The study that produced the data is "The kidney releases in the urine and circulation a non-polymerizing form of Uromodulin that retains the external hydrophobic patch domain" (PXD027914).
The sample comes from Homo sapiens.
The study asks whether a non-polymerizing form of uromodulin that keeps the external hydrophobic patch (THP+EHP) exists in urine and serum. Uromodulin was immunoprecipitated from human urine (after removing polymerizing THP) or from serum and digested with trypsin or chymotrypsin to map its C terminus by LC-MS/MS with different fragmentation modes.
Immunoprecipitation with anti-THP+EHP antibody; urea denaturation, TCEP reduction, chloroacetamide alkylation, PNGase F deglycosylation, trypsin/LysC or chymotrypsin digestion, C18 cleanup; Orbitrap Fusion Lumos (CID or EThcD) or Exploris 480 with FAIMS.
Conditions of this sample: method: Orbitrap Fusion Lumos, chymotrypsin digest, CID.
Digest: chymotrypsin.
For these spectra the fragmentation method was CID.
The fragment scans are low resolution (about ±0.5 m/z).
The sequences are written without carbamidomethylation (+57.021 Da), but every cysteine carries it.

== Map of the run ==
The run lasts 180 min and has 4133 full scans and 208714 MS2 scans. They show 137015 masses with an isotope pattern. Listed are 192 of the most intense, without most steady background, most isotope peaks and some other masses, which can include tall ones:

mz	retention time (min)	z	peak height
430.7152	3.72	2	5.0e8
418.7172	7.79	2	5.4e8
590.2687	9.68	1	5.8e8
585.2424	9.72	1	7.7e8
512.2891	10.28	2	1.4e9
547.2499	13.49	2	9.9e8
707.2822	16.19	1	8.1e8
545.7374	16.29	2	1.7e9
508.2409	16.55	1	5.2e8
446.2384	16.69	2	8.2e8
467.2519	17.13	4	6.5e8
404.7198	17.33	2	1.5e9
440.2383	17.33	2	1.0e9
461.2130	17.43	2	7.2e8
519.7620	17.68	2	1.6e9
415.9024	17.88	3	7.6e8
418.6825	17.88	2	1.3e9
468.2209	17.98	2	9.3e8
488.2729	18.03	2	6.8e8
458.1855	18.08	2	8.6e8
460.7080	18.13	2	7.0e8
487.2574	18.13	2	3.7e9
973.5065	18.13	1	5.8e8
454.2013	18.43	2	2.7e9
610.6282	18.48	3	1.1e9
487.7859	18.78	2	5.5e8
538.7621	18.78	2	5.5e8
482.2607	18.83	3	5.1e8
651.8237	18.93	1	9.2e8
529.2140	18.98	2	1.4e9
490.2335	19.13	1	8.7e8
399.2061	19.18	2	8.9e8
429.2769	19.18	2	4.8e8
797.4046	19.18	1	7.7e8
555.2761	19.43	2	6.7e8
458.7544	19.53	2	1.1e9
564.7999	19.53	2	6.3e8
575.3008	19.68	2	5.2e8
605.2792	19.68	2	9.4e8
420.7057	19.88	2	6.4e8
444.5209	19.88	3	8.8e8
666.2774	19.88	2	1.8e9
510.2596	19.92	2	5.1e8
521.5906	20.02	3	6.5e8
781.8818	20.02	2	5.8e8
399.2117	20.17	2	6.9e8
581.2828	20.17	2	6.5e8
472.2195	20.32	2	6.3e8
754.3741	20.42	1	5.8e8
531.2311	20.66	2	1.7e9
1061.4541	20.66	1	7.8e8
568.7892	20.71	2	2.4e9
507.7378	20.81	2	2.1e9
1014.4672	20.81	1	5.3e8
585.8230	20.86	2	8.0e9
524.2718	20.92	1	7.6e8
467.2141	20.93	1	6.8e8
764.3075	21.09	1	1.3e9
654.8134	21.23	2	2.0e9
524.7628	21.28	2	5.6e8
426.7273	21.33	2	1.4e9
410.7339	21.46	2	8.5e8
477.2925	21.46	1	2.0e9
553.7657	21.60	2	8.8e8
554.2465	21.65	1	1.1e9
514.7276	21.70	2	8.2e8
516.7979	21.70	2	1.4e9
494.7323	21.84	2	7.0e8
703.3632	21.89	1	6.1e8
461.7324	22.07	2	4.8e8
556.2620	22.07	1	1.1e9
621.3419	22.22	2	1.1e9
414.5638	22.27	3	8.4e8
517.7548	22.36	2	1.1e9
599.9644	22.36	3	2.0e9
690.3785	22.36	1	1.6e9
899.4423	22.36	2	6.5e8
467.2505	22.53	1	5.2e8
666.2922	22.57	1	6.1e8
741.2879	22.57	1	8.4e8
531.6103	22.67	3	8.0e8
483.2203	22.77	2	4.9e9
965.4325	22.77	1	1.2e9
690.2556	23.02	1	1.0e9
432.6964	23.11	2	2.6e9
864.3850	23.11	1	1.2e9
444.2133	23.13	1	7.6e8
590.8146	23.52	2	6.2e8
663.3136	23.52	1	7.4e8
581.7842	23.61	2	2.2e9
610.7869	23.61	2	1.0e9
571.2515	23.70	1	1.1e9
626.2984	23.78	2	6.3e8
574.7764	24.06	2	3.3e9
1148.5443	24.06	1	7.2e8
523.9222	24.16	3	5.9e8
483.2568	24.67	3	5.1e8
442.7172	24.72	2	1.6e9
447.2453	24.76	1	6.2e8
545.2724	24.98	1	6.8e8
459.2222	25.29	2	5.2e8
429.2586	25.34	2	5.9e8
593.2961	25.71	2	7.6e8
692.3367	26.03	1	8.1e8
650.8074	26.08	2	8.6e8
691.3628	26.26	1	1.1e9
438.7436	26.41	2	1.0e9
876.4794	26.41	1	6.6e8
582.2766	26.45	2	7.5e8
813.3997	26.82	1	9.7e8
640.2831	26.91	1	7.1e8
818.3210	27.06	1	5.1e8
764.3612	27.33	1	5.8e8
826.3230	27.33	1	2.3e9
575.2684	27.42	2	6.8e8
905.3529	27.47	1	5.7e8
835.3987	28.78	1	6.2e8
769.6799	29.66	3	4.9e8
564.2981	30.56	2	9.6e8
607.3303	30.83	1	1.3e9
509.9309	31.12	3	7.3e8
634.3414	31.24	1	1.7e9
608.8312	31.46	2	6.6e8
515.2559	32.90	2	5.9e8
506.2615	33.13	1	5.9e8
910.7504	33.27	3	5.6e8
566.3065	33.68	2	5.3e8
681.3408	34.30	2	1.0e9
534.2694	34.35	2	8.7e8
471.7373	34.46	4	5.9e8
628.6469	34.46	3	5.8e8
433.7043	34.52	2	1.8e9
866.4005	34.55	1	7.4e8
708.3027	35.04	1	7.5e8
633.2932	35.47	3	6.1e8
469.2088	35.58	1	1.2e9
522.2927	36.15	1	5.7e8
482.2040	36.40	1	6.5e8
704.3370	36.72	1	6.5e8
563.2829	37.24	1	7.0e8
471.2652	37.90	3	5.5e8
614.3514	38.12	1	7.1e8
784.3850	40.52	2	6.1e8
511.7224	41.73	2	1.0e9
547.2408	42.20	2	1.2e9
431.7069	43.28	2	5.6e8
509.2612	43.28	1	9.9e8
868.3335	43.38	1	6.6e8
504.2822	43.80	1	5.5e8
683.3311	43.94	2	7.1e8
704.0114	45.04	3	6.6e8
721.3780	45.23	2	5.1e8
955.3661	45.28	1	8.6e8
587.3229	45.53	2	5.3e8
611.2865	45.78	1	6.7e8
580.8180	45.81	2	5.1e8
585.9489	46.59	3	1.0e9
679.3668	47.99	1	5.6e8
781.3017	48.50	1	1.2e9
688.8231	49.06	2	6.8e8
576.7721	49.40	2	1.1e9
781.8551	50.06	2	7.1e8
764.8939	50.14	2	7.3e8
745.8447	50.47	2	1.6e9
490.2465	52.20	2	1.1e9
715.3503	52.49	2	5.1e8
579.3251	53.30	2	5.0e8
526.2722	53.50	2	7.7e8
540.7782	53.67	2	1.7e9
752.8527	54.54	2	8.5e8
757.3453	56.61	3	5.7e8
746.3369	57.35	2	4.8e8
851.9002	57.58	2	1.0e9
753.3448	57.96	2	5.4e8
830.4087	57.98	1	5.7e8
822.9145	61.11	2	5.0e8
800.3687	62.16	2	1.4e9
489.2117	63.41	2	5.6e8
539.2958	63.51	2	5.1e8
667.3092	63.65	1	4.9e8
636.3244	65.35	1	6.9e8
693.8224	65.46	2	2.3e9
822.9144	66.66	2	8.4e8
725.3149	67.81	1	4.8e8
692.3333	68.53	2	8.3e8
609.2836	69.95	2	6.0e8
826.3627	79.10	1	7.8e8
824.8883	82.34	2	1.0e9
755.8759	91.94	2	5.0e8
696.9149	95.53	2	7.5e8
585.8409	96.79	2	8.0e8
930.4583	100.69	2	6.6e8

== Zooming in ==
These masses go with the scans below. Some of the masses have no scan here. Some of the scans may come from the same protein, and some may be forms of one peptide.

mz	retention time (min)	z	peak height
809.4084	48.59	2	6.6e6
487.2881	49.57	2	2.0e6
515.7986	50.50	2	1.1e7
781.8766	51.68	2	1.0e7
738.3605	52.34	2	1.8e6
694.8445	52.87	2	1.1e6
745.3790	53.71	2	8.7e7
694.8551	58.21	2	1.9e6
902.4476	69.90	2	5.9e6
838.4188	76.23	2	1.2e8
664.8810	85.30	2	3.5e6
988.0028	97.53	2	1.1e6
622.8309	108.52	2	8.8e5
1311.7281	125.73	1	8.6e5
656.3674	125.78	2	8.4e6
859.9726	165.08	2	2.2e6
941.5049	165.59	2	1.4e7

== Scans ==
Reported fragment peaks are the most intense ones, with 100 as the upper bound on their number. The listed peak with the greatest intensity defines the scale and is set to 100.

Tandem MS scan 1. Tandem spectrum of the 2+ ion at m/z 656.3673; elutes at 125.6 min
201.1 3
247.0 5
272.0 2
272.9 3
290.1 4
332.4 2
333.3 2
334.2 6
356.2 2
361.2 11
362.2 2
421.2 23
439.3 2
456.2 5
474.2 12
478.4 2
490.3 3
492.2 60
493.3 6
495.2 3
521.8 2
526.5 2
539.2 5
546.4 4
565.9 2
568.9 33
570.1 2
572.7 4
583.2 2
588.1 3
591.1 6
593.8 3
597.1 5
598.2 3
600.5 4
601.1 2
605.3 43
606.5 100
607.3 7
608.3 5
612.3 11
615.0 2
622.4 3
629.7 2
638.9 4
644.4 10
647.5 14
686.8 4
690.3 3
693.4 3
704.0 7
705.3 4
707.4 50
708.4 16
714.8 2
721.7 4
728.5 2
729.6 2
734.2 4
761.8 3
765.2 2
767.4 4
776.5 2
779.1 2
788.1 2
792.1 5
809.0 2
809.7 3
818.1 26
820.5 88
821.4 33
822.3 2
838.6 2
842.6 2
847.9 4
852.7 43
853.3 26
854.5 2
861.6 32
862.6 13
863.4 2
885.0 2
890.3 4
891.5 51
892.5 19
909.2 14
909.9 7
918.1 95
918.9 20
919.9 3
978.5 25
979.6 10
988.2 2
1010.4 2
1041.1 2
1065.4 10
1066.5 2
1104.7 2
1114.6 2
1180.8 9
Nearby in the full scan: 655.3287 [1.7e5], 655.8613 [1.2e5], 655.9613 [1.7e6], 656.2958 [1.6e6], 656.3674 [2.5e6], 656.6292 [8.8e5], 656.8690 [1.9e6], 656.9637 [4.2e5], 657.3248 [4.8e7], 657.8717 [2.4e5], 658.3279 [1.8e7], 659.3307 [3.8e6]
Putative peptide: [Gln->pyro-Glu]-QGLGRLVIASSDL, secure, 99%
Protein: Pro-epidermal growth factor (EGF, P01133)
Identified fragments:
- y2, 247.0
- y3, 334.2
- y4, 421.2
- y5, 492.2
- y6, 605.3
- b5, 495.2
- b7, 707.4
- b8, 820.5
- b9, 891.5
- b10, 978.5
- b12, 1180.8
- y5-H2O, 474.2
- b7-NH3, 690.3
- prec-H2O²⁺, 647.5
- y5 M+1, 493.3
- b7 M+1, 708.4
- b8 M+1, 821.4
- b9 M+1, 892.5
- b10 M+1, 979.6

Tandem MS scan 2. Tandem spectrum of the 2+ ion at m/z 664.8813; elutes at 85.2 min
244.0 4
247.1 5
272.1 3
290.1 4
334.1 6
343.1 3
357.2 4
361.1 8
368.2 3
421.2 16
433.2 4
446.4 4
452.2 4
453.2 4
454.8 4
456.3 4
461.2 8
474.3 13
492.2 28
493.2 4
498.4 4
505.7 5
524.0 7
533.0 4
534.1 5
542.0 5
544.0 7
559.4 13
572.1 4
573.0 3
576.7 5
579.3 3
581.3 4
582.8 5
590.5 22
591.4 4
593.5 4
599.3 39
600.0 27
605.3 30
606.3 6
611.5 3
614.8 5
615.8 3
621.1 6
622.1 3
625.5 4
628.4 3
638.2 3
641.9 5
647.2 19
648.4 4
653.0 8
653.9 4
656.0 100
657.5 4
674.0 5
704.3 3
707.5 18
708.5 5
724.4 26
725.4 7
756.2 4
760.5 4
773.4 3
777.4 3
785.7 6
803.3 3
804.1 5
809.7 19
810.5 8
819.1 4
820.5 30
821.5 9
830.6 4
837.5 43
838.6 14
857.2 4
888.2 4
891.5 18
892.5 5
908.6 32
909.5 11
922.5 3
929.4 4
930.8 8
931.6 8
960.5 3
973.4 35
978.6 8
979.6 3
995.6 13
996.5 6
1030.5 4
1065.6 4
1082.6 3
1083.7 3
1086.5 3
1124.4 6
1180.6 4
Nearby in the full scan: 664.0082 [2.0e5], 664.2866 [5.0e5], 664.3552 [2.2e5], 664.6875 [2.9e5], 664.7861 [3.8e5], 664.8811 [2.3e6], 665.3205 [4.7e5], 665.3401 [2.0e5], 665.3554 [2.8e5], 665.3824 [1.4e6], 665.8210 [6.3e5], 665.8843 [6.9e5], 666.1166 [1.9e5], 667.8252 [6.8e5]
Compared with scan 1, the neutral mass is about 17.03 Da heavier. Shared peaks include scan 1's y2, y3, y4, y5 and y6. Shifted by that mass: scan 1's b7 to 724.4, b8 to 837.5, b9 to 908.6, b10 to 995.6.
Putative peptide: QGLGRLVIASSDL, secure, 99%
Protein: Pro-epidermal growth factor (EGF, P01133)
Identified fragments:
- y2, 247.1
- y3, 334.1
- y4, 421.2
- y5, 492.2
- y6, 605.3
- y7, 704.3
- y9, 973.4
- y10, 1030.5
- b6, 625.5
- b7, 724.4
- b8, 837.5
- b9, 908.6
- b10, 995.6
- b11, 1082.6
- b12²⁺, 599.3
- y5-H2O, 474.3
- b7-NH3, 707.5
- b8-NH3, 820.5
- b9-NH3, 891.5
- b10-NH3, 978.6
- b11-NH3, 1065.6
- b12-NH3, 1180.6
- b12-H2O²⁺, 590.5
- prec-H2O²⁺, 656.0
- y5 M+1, 493.2
- y6 M+1, 606.3
- b7-NH3 M+1, 708.5
- b7 M+1, 725.4
- b8-NH3 M+1, 821.5
- b8 M+1, 838.6
- b9-NH3 M+1, 892.5
- b9 M+1, 909.5
- b10-NH3 M+1, 979.6
- b10 M+1, 996.5

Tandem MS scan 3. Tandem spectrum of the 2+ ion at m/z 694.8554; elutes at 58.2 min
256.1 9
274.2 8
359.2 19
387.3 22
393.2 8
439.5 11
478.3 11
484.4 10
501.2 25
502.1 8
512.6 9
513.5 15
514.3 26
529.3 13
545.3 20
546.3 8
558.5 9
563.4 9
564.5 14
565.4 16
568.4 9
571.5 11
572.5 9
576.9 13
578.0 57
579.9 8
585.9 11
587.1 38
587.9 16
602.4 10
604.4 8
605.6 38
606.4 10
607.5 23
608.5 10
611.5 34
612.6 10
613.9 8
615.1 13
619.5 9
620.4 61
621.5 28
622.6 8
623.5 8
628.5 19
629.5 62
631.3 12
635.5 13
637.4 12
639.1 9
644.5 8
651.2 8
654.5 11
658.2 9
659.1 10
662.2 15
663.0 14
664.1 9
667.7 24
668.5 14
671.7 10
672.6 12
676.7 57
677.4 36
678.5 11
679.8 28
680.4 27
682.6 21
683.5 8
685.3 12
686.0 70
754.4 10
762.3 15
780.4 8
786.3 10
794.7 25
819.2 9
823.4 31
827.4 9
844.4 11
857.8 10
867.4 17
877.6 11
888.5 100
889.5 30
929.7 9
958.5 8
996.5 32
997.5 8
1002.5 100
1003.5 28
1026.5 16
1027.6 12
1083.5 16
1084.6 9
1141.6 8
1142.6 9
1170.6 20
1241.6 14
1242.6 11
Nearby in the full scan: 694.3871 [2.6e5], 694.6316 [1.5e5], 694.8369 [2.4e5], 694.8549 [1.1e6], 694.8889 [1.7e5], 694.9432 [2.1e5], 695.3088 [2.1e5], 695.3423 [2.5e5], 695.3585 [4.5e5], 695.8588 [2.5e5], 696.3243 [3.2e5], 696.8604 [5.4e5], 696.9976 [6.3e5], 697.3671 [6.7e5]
Putative peptide: DTGINPRIESSSL, secure, 99%
Protein: Pro-epidermal growth factor (EGF, P01133)
Identified fragments:
- y4, 393.2
- y6, 635.5
- y8, 888.5
- y9, 1002.5
- y10²⁺, 558.5
- y11²⁺, 587.1
- y12²⁺, 637.4
- b3, 274.2
- b5, 501.2
- b7, 754.4
- b8, 867.4
- b9, 996.5
- b10, 1083.5
- b11, 1170.6
- b12²⁺, 629.5
- b3-H2O, 256.1
- a4, 359.2
- b4 or y7-H2O²⁺, 387.3
- prec-H2O²⁺, 686.0
- b5 M+1, 502.1
- y8 M+1, 889.5
- b9 M+1, 997.5
- y9 M+1, 1003.5
- b10 M+1, 1084.6

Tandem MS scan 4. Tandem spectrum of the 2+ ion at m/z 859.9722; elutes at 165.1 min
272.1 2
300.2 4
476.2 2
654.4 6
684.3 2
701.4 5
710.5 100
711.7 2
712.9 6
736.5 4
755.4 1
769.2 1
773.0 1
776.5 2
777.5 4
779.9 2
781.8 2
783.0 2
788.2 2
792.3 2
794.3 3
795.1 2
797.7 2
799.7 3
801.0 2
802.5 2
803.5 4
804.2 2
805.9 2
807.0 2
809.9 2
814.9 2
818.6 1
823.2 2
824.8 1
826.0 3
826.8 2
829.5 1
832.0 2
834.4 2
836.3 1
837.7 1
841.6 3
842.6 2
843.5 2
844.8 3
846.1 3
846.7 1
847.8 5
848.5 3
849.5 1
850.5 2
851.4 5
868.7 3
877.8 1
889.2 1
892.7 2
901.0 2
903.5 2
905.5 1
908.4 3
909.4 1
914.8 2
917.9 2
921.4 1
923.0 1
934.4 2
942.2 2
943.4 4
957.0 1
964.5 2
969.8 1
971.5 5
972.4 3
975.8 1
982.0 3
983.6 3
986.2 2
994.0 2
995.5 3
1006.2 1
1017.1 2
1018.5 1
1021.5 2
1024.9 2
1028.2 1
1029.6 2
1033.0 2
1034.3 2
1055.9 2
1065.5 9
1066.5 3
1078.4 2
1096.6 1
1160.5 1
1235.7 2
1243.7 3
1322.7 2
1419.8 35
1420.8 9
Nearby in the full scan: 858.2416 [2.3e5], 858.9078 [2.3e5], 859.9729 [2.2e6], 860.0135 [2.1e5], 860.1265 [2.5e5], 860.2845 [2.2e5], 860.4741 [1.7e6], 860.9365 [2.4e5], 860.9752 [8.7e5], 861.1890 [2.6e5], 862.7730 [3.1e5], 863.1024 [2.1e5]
Putative peptide: IWPSGITIDFLTDKL, secure, 99%
Protein: Pro-epidermal growth factor (EGF, P01133)
Identified fragments:
- y4, 476.2
- y6, 736.5
- y8, 964.5
- y9, 1065.5
- y11, 1235.7
- y13, 1419.8
- y13²⁺, 710.5
- y14²⁺, 803.5
- b2, 300.2
- b6, 654.4
- b9, 983.6
- b11, 1243.7
- b8-H2O, 850.5
- y9 M+1, 1066.5
- y13 M+1, 1420.8

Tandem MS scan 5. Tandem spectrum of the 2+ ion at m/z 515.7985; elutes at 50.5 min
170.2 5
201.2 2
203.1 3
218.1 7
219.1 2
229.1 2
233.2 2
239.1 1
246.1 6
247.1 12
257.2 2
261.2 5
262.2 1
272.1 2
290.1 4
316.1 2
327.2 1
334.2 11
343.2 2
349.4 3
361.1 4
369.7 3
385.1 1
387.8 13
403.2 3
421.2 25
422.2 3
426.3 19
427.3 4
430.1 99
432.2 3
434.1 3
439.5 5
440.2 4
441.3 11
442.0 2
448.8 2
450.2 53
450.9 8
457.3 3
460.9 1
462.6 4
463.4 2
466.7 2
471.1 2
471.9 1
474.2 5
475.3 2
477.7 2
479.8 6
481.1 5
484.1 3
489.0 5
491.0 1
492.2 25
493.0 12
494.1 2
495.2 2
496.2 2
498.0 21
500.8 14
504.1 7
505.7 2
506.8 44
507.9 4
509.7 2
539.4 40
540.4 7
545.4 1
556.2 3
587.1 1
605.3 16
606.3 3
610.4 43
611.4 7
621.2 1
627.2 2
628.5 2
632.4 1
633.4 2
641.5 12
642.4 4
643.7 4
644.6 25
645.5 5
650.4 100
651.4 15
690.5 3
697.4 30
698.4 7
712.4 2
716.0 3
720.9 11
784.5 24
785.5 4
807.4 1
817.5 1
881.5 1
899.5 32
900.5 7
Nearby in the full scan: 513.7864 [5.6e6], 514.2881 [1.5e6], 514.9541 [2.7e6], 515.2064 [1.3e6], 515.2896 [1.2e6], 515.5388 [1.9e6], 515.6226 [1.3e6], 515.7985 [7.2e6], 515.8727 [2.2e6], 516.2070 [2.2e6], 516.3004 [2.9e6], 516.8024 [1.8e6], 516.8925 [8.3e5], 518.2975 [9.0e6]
Compared with scan 2, the neutral mass is about 298.17 Da lighter. Shared peaks include scan 2's y2, y3, y4, y5 and y6. Moved by the same mass: scan 2's b7 to 426.3 (b4 here), b8 to 539.4 (b5 here), b9 to 610.4 (b6 here), b10 to 697.4 (b7 here), b11 to 784.5 (b8 here).
Putative peptide: GRLVIASSDL, secure, 99%
Protein: Pro-epidermal growth factor (EGF, P01133)
Identified fragments:
- y2, 247.1
- y3, 334.2
- y4, 421.2
- y5, 492.2
- y6, 605.3
- b4, 426.3
- b5, 539.4
- b6, 610.4
- b7, 697.4
- b8, 784.5
- b9, 899.5
- b9²⁺, 450.2
- y3-H2O, 316.1
- y4-H2O, 403.2
- y5-H2O, 474.2
- prec-H2O²⁺, 506.8
- y4 M+1, 422.2
- b4 M+1, 427.3
- y5-H2O M+1, 475.3
- b5 M+1, 540.4
- y6 M+1, 606.3
- b6 M+1, 611.4
- b7 M+1, 698.4
- b8 M+1, 785.5
- b9 M+1, 900.5

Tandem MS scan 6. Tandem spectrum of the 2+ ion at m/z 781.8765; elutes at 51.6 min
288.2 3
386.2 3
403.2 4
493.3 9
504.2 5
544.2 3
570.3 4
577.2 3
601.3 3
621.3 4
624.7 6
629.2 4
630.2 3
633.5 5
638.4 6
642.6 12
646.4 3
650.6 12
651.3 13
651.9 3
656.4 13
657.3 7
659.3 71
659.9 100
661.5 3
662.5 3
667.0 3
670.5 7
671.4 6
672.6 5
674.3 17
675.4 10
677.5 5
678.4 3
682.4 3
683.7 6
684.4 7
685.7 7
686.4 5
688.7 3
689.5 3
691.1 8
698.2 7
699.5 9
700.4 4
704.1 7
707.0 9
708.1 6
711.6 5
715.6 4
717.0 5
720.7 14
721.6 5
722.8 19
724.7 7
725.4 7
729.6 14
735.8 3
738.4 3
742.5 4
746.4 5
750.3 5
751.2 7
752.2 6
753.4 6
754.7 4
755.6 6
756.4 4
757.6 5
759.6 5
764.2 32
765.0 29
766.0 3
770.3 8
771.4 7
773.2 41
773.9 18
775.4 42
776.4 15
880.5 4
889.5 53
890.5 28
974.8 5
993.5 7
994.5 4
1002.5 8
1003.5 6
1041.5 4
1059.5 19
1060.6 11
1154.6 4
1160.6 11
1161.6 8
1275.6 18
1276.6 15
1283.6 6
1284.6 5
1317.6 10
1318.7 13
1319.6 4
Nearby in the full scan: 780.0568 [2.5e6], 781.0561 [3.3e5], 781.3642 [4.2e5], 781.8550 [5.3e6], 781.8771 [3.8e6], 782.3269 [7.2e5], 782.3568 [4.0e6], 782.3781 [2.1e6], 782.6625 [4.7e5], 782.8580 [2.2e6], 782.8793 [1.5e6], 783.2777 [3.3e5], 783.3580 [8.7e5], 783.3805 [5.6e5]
Putative peptide: WTDTGINPRIESSS, secure, 99%
Protein: Pro-epidermal growth factor (EGF, P01133)
Identified fragments:
- y7, 775.4
- y8, 889.5
- y9, 1002.5
- y10, 1059.5
- y11, 1160.6
- y12, 1275.6
- b2, 288.2
- b3, 403.2
- b6, 674.3
- b10, 1154.6
- b11, 1283.6
- b11²⁺, 642.6
- b13²⁺, 729.6
- b6-H2O, 656.4
- b7-H2O, 770.3
- prec-H2O²⁺, 773.2
- b6 M+1, 675.4
- y7 M+1, 776.4
- y8 M+1, 890.5
- y9 M+1, 1003.5
- y10 M+1, 1060.6
- y11 M+1, 1161.6
- y12 M+1, 1276.6
- b11 M+1, 1284.6

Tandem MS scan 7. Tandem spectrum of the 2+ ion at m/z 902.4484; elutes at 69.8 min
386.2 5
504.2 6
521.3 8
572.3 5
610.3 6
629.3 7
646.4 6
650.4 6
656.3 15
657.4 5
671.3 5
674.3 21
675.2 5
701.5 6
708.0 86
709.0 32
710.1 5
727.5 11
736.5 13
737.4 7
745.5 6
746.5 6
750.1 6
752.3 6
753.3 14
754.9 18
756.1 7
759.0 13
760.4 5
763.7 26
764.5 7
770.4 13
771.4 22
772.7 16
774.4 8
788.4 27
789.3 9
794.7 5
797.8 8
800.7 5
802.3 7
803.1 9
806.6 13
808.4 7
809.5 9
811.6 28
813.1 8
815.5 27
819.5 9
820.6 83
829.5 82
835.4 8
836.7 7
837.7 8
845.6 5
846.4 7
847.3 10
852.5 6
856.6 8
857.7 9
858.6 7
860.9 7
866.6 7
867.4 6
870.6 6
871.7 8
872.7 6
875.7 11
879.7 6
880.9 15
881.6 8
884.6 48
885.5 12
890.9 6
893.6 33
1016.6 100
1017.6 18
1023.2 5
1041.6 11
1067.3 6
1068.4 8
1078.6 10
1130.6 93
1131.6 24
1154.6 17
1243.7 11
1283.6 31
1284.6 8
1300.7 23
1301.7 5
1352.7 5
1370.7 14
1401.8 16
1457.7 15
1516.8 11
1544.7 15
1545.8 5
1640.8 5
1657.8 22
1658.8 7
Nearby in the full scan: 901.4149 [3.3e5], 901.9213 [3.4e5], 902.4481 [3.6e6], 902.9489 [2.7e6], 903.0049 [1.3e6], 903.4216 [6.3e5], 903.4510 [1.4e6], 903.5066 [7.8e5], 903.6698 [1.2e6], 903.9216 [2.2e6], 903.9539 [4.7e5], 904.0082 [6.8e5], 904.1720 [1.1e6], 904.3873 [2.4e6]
Compared with scan 6, the neutral mass is about 241.14 Da heavier. Recurring here: scan 6's b6, b10 and b11. Shifted by that mass: scan 6's y7 to 1016.6 (y9 here), y8 to 1130.6 (y10 here), y9 to 1243.7 (y11 here), y10 to 1300.7 (y12 here), y11 to 1401.8 (y13 here).
Putative peptide: WTDTGINPRIESSSLQ, secure, 99%
Protein: Pro-epidermal growth factor (EGF, P01133)
Identified fragments:
- y5, 521.3
- y6, 650.4
- y9, 1016.6
- y10, 1130.6
- y11, 1243.7
- y12, 1300.7
- y13, 1401.8
- y13²⁺, 701.5
- y14, 1516.8
- y14²⁺, 759.0
- y15²⁺, 809.5
- b6, 674.3
- b7, 788.4
- b9, 1041.6
- b10, 1154.6
- b11, 1283.6
- b12, 1370.7
- b13, 1457.7
- b14, 1544.7
- b15, 1657.8
- b15²⁺, 829.5
- b3-NH3, 386.2
- b6-H2O, 656.3
- b7-H2O, 770.4
- b7-NH3, 771.4
- b12-H2O, 1352.7
- b15-NH3, 1640.8
- a6, 646.4
- a7, 760.4
- prec-H2O²⁺, 893.6
- b6-H2O M+1, 657.4
- b6 M+1, 675.2
- b7 M+1, 789.3
- y9 M+1, 1017.6
- y10 M+1, 1131.6
- b11 M+1, 1284.6
- y12 M+1, 1301.7
- b14 M+1, 1545.8
- b15 M+1, 1658.8

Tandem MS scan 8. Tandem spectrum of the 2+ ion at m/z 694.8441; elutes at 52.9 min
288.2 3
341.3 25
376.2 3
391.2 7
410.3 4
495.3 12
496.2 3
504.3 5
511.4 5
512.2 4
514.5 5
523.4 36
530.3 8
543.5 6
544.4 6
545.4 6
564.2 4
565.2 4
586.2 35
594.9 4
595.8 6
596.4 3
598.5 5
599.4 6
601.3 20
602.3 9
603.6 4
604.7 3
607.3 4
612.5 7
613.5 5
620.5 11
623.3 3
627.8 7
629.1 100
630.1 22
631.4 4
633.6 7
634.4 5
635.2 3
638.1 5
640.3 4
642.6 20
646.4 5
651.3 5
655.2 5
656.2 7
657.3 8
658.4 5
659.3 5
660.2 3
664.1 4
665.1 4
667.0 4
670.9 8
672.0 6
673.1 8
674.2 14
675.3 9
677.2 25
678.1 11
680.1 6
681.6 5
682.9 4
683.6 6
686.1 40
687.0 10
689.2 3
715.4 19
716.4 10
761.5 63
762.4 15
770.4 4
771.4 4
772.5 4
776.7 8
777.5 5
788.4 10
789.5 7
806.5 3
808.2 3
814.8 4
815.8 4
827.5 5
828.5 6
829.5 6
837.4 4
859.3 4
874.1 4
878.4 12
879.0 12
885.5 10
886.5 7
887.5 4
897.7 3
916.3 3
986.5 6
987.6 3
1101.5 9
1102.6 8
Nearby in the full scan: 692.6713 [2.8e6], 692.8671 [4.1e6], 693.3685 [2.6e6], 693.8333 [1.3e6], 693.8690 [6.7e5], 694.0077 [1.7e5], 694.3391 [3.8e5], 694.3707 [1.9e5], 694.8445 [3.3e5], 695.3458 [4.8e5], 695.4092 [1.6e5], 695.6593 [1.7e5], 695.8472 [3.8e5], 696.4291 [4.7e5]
Against scan 6, this peptide measures about 174.06 Da lighter. Recurring here: scan 6's b2, b6 and b11²⁺. Shifted by that mass: scan 6's y7 to 601.3 (y5 here), y8 to 715.4 (y6 here), y9 to 828.5 (y7 here), y10 to 885.5 (y8 here), y11 to 986.5 (y9 here).
Putative peptide: WTDTGINPRIES, secure, 99%
Protein: Pro-epidermal growth factor (EGF, P01133)
Identified fragments:
- y5, 601.3
- y6, 715.4
- y7, 828.5
- y8, 885.5
- y9, 986.5
- y10, 1101.5
- b2, 288.2
- b6, 674.2
- b7, 788.4
- b11²⁺, 642.6
- b7-H2O, 770.4
- prec-H2O²⁺, 686.1
- y5 M+1, 602.3
- y6 M+1, 716.4
- y9 M+1, 987.6
- y10 M+1, 1102.6

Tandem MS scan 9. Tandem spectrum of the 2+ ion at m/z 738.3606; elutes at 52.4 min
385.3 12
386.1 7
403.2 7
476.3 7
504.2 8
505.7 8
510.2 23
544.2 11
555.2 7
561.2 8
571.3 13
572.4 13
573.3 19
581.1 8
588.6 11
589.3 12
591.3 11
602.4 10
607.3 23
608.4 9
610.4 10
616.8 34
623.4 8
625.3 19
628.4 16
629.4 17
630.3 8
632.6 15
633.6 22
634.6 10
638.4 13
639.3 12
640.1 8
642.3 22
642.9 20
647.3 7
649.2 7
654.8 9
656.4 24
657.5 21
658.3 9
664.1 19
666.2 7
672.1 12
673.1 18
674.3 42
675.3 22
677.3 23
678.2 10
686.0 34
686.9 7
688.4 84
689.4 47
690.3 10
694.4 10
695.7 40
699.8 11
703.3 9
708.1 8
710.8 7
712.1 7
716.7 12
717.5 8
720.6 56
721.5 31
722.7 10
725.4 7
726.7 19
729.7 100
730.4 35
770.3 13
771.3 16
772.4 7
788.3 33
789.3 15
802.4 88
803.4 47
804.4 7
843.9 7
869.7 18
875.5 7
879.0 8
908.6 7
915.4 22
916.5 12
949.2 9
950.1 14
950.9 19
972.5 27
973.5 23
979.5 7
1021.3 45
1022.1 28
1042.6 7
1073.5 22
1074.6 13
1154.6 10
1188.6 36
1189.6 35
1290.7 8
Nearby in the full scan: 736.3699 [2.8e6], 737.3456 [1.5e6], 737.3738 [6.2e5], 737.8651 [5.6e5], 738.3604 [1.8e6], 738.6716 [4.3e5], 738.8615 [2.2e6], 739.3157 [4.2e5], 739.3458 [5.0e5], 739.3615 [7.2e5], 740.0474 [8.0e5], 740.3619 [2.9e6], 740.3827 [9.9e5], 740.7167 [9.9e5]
Compared with scan 6, the neutral mass is about 87.03 Da lighter. The peaks in common include that scan's b3, b6 and b10. Moved by the same mass, divided by the ion's charge: scan 6's b13²⁺ to 686.0 (b12²⁺ here), y7 to 688.4 (y6 here), y8 to 802.4 (y7 here), y9 to 915.4 (y8 here), y10 to 972.5 (y9 here).
Putative peptide: WTDTGINPRIESS, secure, 99%
Protein: Pro-epidermal growth factor (EGF, P01133)
Identified fragments:
- y5, 591.3
- y6, 688.4
- y7, 802.4
- y8, 915.4
- y9, 972.5
- y10, 1073.5
- y11, 1188.6
- b3, 403.2
- b4, 504.2
- b5, 561.2
- b6, 674.3
- b7, 788.3
- b10, 1154.6
- b12²⁺, 686.0
- y5-H2O, 573.3
- b6-H2O, 656.4
- b7-H2O, 770.3
- b7-NH3, 771.3
- a4, 476.3
- prec-H2O²⁺, 729.7
- b6 M+1, 675.3
- y6 M+1, 689.4
- b7-NH3 M+1, 772.4
- b7 M+1, 789.3
- y7 M+1, 803.4
- y8 M+1, 916.5
- y10 M+1, 1074.6

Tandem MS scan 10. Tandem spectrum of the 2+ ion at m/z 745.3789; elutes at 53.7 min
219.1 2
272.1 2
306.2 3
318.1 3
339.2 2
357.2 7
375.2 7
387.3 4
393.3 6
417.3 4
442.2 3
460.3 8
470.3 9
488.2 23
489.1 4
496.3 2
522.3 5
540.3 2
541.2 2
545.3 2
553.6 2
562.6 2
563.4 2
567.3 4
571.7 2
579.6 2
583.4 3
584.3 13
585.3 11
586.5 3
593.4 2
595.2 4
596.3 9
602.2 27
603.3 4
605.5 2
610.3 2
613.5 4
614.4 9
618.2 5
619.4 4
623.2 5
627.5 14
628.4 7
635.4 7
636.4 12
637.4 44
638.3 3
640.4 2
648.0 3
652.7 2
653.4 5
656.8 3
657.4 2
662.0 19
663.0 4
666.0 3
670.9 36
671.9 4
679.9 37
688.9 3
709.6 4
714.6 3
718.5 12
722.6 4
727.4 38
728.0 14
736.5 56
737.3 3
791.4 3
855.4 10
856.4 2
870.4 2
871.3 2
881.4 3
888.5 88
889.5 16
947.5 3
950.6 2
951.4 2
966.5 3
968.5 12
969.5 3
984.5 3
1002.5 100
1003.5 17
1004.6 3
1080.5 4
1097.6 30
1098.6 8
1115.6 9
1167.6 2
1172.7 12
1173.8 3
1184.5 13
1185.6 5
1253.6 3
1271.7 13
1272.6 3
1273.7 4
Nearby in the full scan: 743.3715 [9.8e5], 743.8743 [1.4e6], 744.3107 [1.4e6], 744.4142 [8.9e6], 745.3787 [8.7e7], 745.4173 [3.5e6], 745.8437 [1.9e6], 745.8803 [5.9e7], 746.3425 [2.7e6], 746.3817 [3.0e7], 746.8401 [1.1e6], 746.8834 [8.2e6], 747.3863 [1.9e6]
Compared with scan 3, the neutral mass is about 101.05 Da heavier. The peaks in common include that scan's y4, y6, y8, y9 and y12²⁺. Shifted by that mass: scan 3's b5 to 602.2 (b6 here), b7 to 855.4 (b8 here), b8 to 968.5 (b9 here), b9 to 1097.6 (b10 here), b10 to 1184.5 (b11 here).
Putative peptide: TDTGINPRIESSSL, secure, 99%
Protein: Pro-epidermal growth factor (EGF, P01133)
Identified fragments:
- y2, 219.1
- y3, 306.2
- y4, 393.3
- y5, 522.3
- y6, 635.4
- y7, 791.4
- y8, 888.5
- y9, 1002.5
- y10, 1115.6
- y11, 1172.7
- y12, 1273.7
- y12²⁺, 637.4
- b3, 318.1
- b5, 488.2
- b6, 602.2
- b8, 855.4
- b9, 968.5
- b10, 1097.6
- b11, 1184.5
- b12, 1271.7
- b12²⁺, 636.4
- b13²⁺, 679.9
- y8-H2O, 870.4
- y9-H2O, 984.5
- b4-H2O, 357.2
- b5-H2O, 470.3
- b6-H2O, 584.3
- b9-H2O, 950.6
- b9-NH3, 951.4
- b10-NH3, 1080.5
- b11-NH3, 1167.6
- b12-H2O, 1253.6
- a5, 460.3
- prec-H2O²⁺, 736.5
- b5 M+1, 489.1
- b6 M+1, 603.3
- b8 M+1, 856.4
- y8 M+1, 889.5
- b9 M+1, 969.5
- y9 M+1, 1003.5
- y11 M+1, 1173.8
- b11 M+1, 1185.6
- b12 M+1, 1272.6

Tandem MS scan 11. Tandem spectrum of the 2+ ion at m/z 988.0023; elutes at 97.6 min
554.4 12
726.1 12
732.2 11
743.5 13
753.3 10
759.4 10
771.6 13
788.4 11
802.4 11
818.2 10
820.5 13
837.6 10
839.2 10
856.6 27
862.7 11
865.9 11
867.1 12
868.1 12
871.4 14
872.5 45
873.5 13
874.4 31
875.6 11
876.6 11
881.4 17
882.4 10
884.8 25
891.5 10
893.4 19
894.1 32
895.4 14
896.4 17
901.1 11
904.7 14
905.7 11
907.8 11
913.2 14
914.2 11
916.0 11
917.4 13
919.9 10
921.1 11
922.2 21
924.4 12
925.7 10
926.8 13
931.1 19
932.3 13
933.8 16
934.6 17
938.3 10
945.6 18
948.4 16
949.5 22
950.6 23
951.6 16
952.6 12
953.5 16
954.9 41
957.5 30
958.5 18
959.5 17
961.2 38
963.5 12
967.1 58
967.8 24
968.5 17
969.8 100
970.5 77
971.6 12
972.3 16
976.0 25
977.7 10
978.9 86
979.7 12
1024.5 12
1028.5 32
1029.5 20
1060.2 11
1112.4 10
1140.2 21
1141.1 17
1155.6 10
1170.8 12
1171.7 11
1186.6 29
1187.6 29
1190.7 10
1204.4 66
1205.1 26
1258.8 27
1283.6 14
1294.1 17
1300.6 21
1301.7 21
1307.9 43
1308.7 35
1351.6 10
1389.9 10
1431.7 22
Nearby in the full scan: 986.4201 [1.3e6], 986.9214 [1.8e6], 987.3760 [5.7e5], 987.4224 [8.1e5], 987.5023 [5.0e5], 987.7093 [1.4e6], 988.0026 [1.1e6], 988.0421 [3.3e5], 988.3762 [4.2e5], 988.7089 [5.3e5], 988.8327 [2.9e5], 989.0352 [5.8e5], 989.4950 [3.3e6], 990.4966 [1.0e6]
Putative peptide: WTDTGINPRIESSSLQGL via the M+1 peak, uncertain, 45%; alternatively another sequence or form, uncertain, 55%
Protein: Pro-epidermal growth factor (EGF, P01133), if the peptide is right
Identified fragments:
- y8, 820.5
- y11, 1186.6
- y12, 1300.6
- b7, 788.4
- b11, 1283.6
- b9-NH3, 1024.5
- prec-H2O²⁺, 978.9
- y12 M+1, 1301.7

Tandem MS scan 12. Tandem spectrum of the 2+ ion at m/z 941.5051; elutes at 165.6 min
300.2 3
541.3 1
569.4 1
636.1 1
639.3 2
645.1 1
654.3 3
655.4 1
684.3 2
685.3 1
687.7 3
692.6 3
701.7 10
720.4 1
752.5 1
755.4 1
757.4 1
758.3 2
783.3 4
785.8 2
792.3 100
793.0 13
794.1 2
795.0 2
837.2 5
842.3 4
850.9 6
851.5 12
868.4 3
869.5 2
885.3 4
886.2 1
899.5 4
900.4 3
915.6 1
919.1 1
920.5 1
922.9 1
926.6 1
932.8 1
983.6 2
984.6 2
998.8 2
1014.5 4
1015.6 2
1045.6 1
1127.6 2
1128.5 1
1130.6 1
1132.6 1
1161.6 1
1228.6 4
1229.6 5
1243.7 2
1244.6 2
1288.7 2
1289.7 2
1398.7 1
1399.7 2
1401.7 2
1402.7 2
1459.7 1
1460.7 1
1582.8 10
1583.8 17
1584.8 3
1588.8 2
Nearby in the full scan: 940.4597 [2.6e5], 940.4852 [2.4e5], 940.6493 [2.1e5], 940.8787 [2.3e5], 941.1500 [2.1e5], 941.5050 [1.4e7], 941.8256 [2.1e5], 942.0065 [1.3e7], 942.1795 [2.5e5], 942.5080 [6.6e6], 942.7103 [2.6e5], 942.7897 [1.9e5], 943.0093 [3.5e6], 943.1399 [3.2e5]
Relative to scan 4, the neutral mass is about 163.07 Da heavier. The peaks in common include scan 4's b2, b6, b9 and b11. Shifted by that mass, divided by the ion's charge: scan 4's y4 to 639.3 (y5 here), y6 to 899.5 (y7 here), y9 to 1228.6 (y10 here), y13 to 1582.8 (y14 here), y13²⁺ to 792.3 (y14²⁺ here).
Putative peptide: IWPSGITIDFLTDKLY, secure, 99%
Protein: Pro-epidermal growth factor (EGF, P01133)
Identified fragments:
- y5, 639.3
- y7, 899.5
- y8, 1014.5
- y10, 1228.6
- y14, 1582.8
- y14²⁺, 792.3
- b2, 300.2
- b6, 654.3
- b8, 868.4
- b9, 983.6
- b10, 1130.6
- b11, 1243.7
- b13, 1459.7
- b6 M+1, 655.4
- b8 M+1, 869.5
- y7 M+1, 900.4
- y8 M+1, 1015.6
- b11 M+1, 1244.6

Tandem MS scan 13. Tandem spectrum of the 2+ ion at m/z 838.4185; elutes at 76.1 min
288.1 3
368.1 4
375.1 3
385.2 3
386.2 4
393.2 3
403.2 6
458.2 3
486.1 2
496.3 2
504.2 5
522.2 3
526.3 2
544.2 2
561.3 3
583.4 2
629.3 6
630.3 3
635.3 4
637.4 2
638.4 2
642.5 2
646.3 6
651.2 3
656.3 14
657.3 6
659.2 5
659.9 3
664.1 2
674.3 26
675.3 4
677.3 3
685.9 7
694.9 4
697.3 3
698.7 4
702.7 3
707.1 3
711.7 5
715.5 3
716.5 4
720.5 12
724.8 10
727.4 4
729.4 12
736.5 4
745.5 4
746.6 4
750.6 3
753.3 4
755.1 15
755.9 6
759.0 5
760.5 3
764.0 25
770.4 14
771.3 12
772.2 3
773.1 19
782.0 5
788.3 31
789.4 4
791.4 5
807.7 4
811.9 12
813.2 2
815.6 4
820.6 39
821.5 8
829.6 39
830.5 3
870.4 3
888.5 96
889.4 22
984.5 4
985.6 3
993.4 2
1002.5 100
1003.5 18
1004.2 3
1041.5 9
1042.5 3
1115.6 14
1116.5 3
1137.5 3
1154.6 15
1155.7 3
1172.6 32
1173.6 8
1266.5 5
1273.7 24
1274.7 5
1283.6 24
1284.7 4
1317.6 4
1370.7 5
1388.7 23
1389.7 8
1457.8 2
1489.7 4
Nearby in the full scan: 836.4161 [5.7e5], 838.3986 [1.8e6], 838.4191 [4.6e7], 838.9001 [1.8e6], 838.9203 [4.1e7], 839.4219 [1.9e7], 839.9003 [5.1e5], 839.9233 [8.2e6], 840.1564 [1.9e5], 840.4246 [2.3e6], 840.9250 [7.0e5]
Compared with scan 6, the neutral mass is about 113.08 Da heavier. Shared peaks include scan 6's b2, b3, b6, b10, b11 and b13²⁺. Shifted by that mass: scan 6's y7 to 888.5 (y8 here), y8 to 1002.5 (y9 here), y9 to 1115.6 (y10 here), y10 to 1172.6 (y11 here), y11 to 1273.7 (y12 here).
Putative peptide: WTDTGINPRIESSSL, secure, 99%
Protein: Pro-epidermal growth factor (EGF, P01133)
Identified fragments:
- y4, 393.2
- y5, 522.2
- y6, 635.3
- y7, 791.4
- y8, 888.5
- y9, 1002.5
- y10, 1115.6
- y11, 1172.6
- y12, 1273.7
- y13, 1388.7
- y13²⁺, 694.9
- y14, 1489.7
- b2, 288.1
- b3, 403.2
- b5, 561.3
- b6, 674.3
- b7, 788.3
- b9, 1041.5
- b10, 1154.6
- b11, 1283.6
- b13, 1457.8
- b13²⁺, 729.4
- b14²⁺, 773.1
- y8-H2O, 870.4
- y9-H2O, 984.5
- b3-H2O, 385.2
- b4-H2O, 486.1
- b6-H2O, 656.3
- b7-H2O, 770.4
- b10-NH3, 1137.5
- b11-NH3, 1266.5
- b13-H2O²⁺, 720.5
- b14-H2O²⁺, 764.0
- a6, 646.3
- prec-H2O²⁺, 829.6
- b6-H2O M+1, 657.3
- b6 M+1, 675.3
- b7 M+1, 789.4
- y8 M+1, 889.4
- y9 M+1, 1003.5
- b9 M+1, 1042.5
- y10 M+1, 1116.5
- y11 M+1, 1173.6
- y12 M+1, 1274.7
- b11 M+1, 1284.7
- y13 M+1, 1389.7

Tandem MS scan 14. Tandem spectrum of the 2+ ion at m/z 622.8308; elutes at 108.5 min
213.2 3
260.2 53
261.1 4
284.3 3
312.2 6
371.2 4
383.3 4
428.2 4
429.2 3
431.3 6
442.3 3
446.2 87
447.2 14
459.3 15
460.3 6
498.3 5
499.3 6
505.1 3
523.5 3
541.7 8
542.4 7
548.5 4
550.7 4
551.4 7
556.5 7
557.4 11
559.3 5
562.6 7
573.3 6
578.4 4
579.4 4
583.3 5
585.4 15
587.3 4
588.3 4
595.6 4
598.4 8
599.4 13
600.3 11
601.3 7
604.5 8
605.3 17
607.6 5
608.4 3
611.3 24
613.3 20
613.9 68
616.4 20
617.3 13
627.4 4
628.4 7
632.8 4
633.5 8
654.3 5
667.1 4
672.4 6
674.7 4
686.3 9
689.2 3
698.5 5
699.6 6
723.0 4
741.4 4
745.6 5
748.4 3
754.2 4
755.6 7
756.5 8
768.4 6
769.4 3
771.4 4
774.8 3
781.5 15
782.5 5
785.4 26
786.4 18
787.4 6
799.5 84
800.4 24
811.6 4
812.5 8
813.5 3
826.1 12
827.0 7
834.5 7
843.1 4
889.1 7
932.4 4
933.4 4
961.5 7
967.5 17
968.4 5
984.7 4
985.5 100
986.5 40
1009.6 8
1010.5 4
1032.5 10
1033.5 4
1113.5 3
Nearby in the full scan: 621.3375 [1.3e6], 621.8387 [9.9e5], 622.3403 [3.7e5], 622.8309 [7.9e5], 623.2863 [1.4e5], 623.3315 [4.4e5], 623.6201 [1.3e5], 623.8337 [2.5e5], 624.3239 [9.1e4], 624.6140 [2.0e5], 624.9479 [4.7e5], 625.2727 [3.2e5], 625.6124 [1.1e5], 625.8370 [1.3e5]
Putative peptide: VIASSDLIWPSG, secure, 99%
Protein: Pro-epidermal growth factor (EGF, P01133)
Identified fragments:
- y3, 260.2
- y4, 446.2
- y5, 559.3
- y6, 672.4
- y9, 961.5
- y10, 1032.5
- b2, 213.2
- b3, 284.3
- b4, 371.2
- b6, 573.3
- b7, 686.3
- b8, 799.5
- b9, 985.5
- y4-H2O, 428.2
- b8-H2O, 781.5
- b9-H2O, 967.5
- prec-H2O²⁺, 613.9
- y4 M+1, 447.2
- b8-H2O M+1, 782.5
- b8 M+1, 800.4
- b9-H2O M+1, 968.4
- b9 M+1, 986.5
- y10 M+1, 1033.5

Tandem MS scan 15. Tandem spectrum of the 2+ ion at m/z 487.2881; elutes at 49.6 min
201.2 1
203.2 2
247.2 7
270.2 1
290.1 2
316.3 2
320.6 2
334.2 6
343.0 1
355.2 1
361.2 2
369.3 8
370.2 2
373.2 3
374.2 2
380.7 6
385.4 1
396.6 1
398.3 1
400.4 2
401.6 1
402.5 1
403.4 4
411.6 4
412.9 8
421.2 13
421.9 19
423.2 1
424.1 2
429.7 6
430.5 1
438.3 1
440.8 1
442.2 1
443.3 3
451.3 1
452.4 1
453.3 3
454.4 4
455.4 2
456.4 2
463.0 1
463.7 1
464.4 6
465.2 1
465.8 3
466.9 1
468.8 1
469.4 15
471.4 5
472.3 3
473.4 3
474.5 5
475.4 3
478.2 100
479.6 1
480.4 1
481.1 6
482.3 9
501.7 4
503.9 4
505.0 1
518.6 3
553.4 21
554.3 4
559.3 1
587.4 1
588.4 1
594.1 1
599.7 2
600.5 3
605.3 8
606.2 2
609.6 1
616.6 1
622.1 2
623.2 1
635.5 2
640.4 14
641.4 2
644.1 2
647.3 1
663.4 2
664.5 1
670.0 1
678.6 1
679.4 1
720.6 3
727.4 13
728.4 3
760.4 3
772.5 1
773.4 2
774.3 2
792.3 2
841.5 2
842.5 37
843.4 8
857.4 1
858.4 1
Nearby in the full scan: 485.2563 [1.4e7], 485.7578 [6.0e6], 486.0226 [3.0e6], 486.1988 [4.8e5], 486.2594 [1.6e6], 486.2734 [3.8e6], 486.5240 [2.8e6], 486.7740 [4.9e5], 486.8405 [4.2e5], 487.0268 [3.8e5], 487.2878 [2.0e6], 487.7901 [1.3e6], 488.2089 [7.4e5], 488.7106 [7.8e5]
Relative to scan 5, this peptide measures about 57.02 Da lighter. The peaks in common include scan 5's y2, y3, y4 and y6. Moved by the same mass: scan 5's b4 to 369.3 (b3 here), b5 to 482.3 (b4 here), b6 to 553.4 (b5 here), b7 to 640.4 (b6 here), b8 to 727.4 (b7 here).
Putative peptide: RLVIASSDL, secure, 99%
Protein: Pro-epidermal growth factor (EGF, P01133)
Identified fragments:
- y2, 247.2
- y3, 334.2
- y4, 421.2
- y6, 605.3
- b3, 369.3
- b4, 482.3
- b5, 553.4
- b6, 640.4
- b7, 727.4
- b8, 842.5
- b8²⁺, 421.9
- b4-H2O, 464.4
- b8-H2O²⁺, 412.9
- a4, 454.4
- prec-H2O²⁺, 478.2
- b3 M+1, 370.2
- b5 M+1, 554.3
- y6 M+1, 606.2
- b6 M+1, 641.4
- b7 M+1, 728.4
- b8 M+1, 843.4

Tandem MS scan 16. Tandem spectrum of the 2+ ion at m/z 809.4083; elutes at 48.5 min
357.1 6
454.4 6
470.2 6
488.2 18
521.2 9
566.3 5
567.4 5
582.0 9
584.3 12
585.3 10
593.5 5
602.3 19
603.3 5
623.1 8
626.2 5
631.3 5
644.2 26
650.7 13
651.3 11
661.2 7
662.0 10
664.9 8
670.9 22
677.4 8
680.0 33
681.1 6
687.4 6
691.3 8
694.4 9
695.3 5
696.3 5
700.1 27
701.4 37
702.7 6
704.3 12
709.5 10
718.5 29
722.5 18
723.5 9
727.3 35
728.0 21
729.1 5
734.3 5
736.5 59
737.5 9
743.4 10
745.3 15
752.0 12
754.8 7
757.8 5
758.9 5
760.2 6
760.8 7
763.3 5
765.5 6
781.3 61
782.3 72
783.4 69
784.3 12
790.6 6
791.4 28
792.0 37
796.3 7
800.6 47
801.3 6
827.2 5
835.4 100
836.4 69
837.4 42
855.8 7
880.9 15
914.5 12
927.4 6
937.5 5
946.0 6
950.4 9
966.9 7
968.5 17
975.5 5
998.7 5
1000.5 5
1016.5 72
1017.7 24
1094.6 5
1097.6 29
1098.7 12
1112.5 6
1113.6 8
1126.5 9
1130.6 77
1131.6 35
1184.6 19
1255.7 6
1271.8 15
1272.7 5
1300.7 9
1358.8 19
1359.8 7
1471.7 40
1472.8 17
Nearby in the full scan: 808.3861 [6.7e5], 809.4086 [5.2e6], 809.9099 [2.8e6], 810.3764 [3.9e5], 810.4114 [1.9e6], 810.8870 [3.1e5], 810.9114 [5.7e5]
Against scan 10, the neutral mass is about 128.06 Da heavier. Recurring here: scan 10's b5, b6, b9, b10, b11, b12 and b13²⁺. Shifted by that mass: that scan's y4 to 521.2 (y5 here), y6 to 763.3 (y7 here), y8 to 1016.5 (y9 here), y9 to 1130.6 (y10 here), y11 to 1300.7 (y12 here).
Putative peptide: TDTGINPRIESSSLQ, secure, 99%
Protein: Pro-epidermal growth factor (EGF, P01133)
Identified fragments:
- y5, 521.2
- y7, 763.3
- y9, 1016.5
- y10, 1130.6
- y12, 1300.7
- y13²⁺, 701.4
- y14²⁺, 758.9
- b5, 488.2
- b6, 602.3
- b9, 968.5
- b10, 1097.6
- b11, 1184.6
- b12, 1271.8
- b13, 1358.8
- b13²⁺, 680.0
- b14, 1471.7
- b14²⁺, 736.5
- y10-NH3, 1113.6
- b4-H2O, 357.1
- b5-H2O, 470.2
- b6-H2O, 584.3
- prec-H2O²⁺, 800.6
- b6 M+1, 603.3
- b10 M+1, 1098.7
- y10 M+1, 1131.6
- b12 M+1, 1272.7
- b13 M+1, 1359.8
- b14 M+1, 1472.8

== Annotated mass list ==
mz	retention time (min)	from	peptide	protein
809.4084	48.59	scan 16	TDTGINPRIESSSLQ	EGF
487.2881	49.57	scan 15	RLVIASSDL	EGF
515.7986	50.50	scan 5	GRLVIASSDL	EGF
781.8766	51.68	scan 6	WTDTGINPRIESSS	EGF
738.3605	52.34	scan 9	WTDTGINPRIESS	EGF
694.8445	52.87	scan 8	WTDTGINPRIES	EGF
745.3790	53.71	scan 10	TDTGINPRIESSSL	EGF
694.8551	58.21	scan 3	DTGINPRIESSSL	EGF
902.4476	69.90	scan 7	WTDTGINPRIESSSLQ	EGF
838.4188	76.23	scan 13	WTDTGINPRIESSSL	EGF
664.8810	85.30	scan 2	QGLGRLVIASSDL	EGF
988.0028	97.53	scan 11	WTDTGINPRIESSSLQGL via the M+1 peak (only a guess)	EGF, if the peptide is right
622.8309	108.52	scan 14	VIASSDLIWPSG	EGF
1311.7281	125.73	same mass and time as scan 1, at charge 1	[Gln->pyro-Glu]-QGLGRLVIASSDL	EGF
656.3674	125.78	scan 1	[Gln->pyro-Glu]-QGLGRLVIASSDL	EGF
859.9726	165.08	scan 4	IWPSGITIDFLTDKL	EGF
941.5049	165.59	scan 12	IWPSGITIDFLTDKLY	EGF

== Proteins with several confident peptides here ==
- Scans 1, 2, 3, 4, 5, 6, 7, 8, 9, 10, 12, 13, 14, 15 and 16: 14 peptides of Pro-epidermal growth factor (EGF, P01133). These scans cover residues 614-657 of its 1207 residues. Scan 11 may belong here too.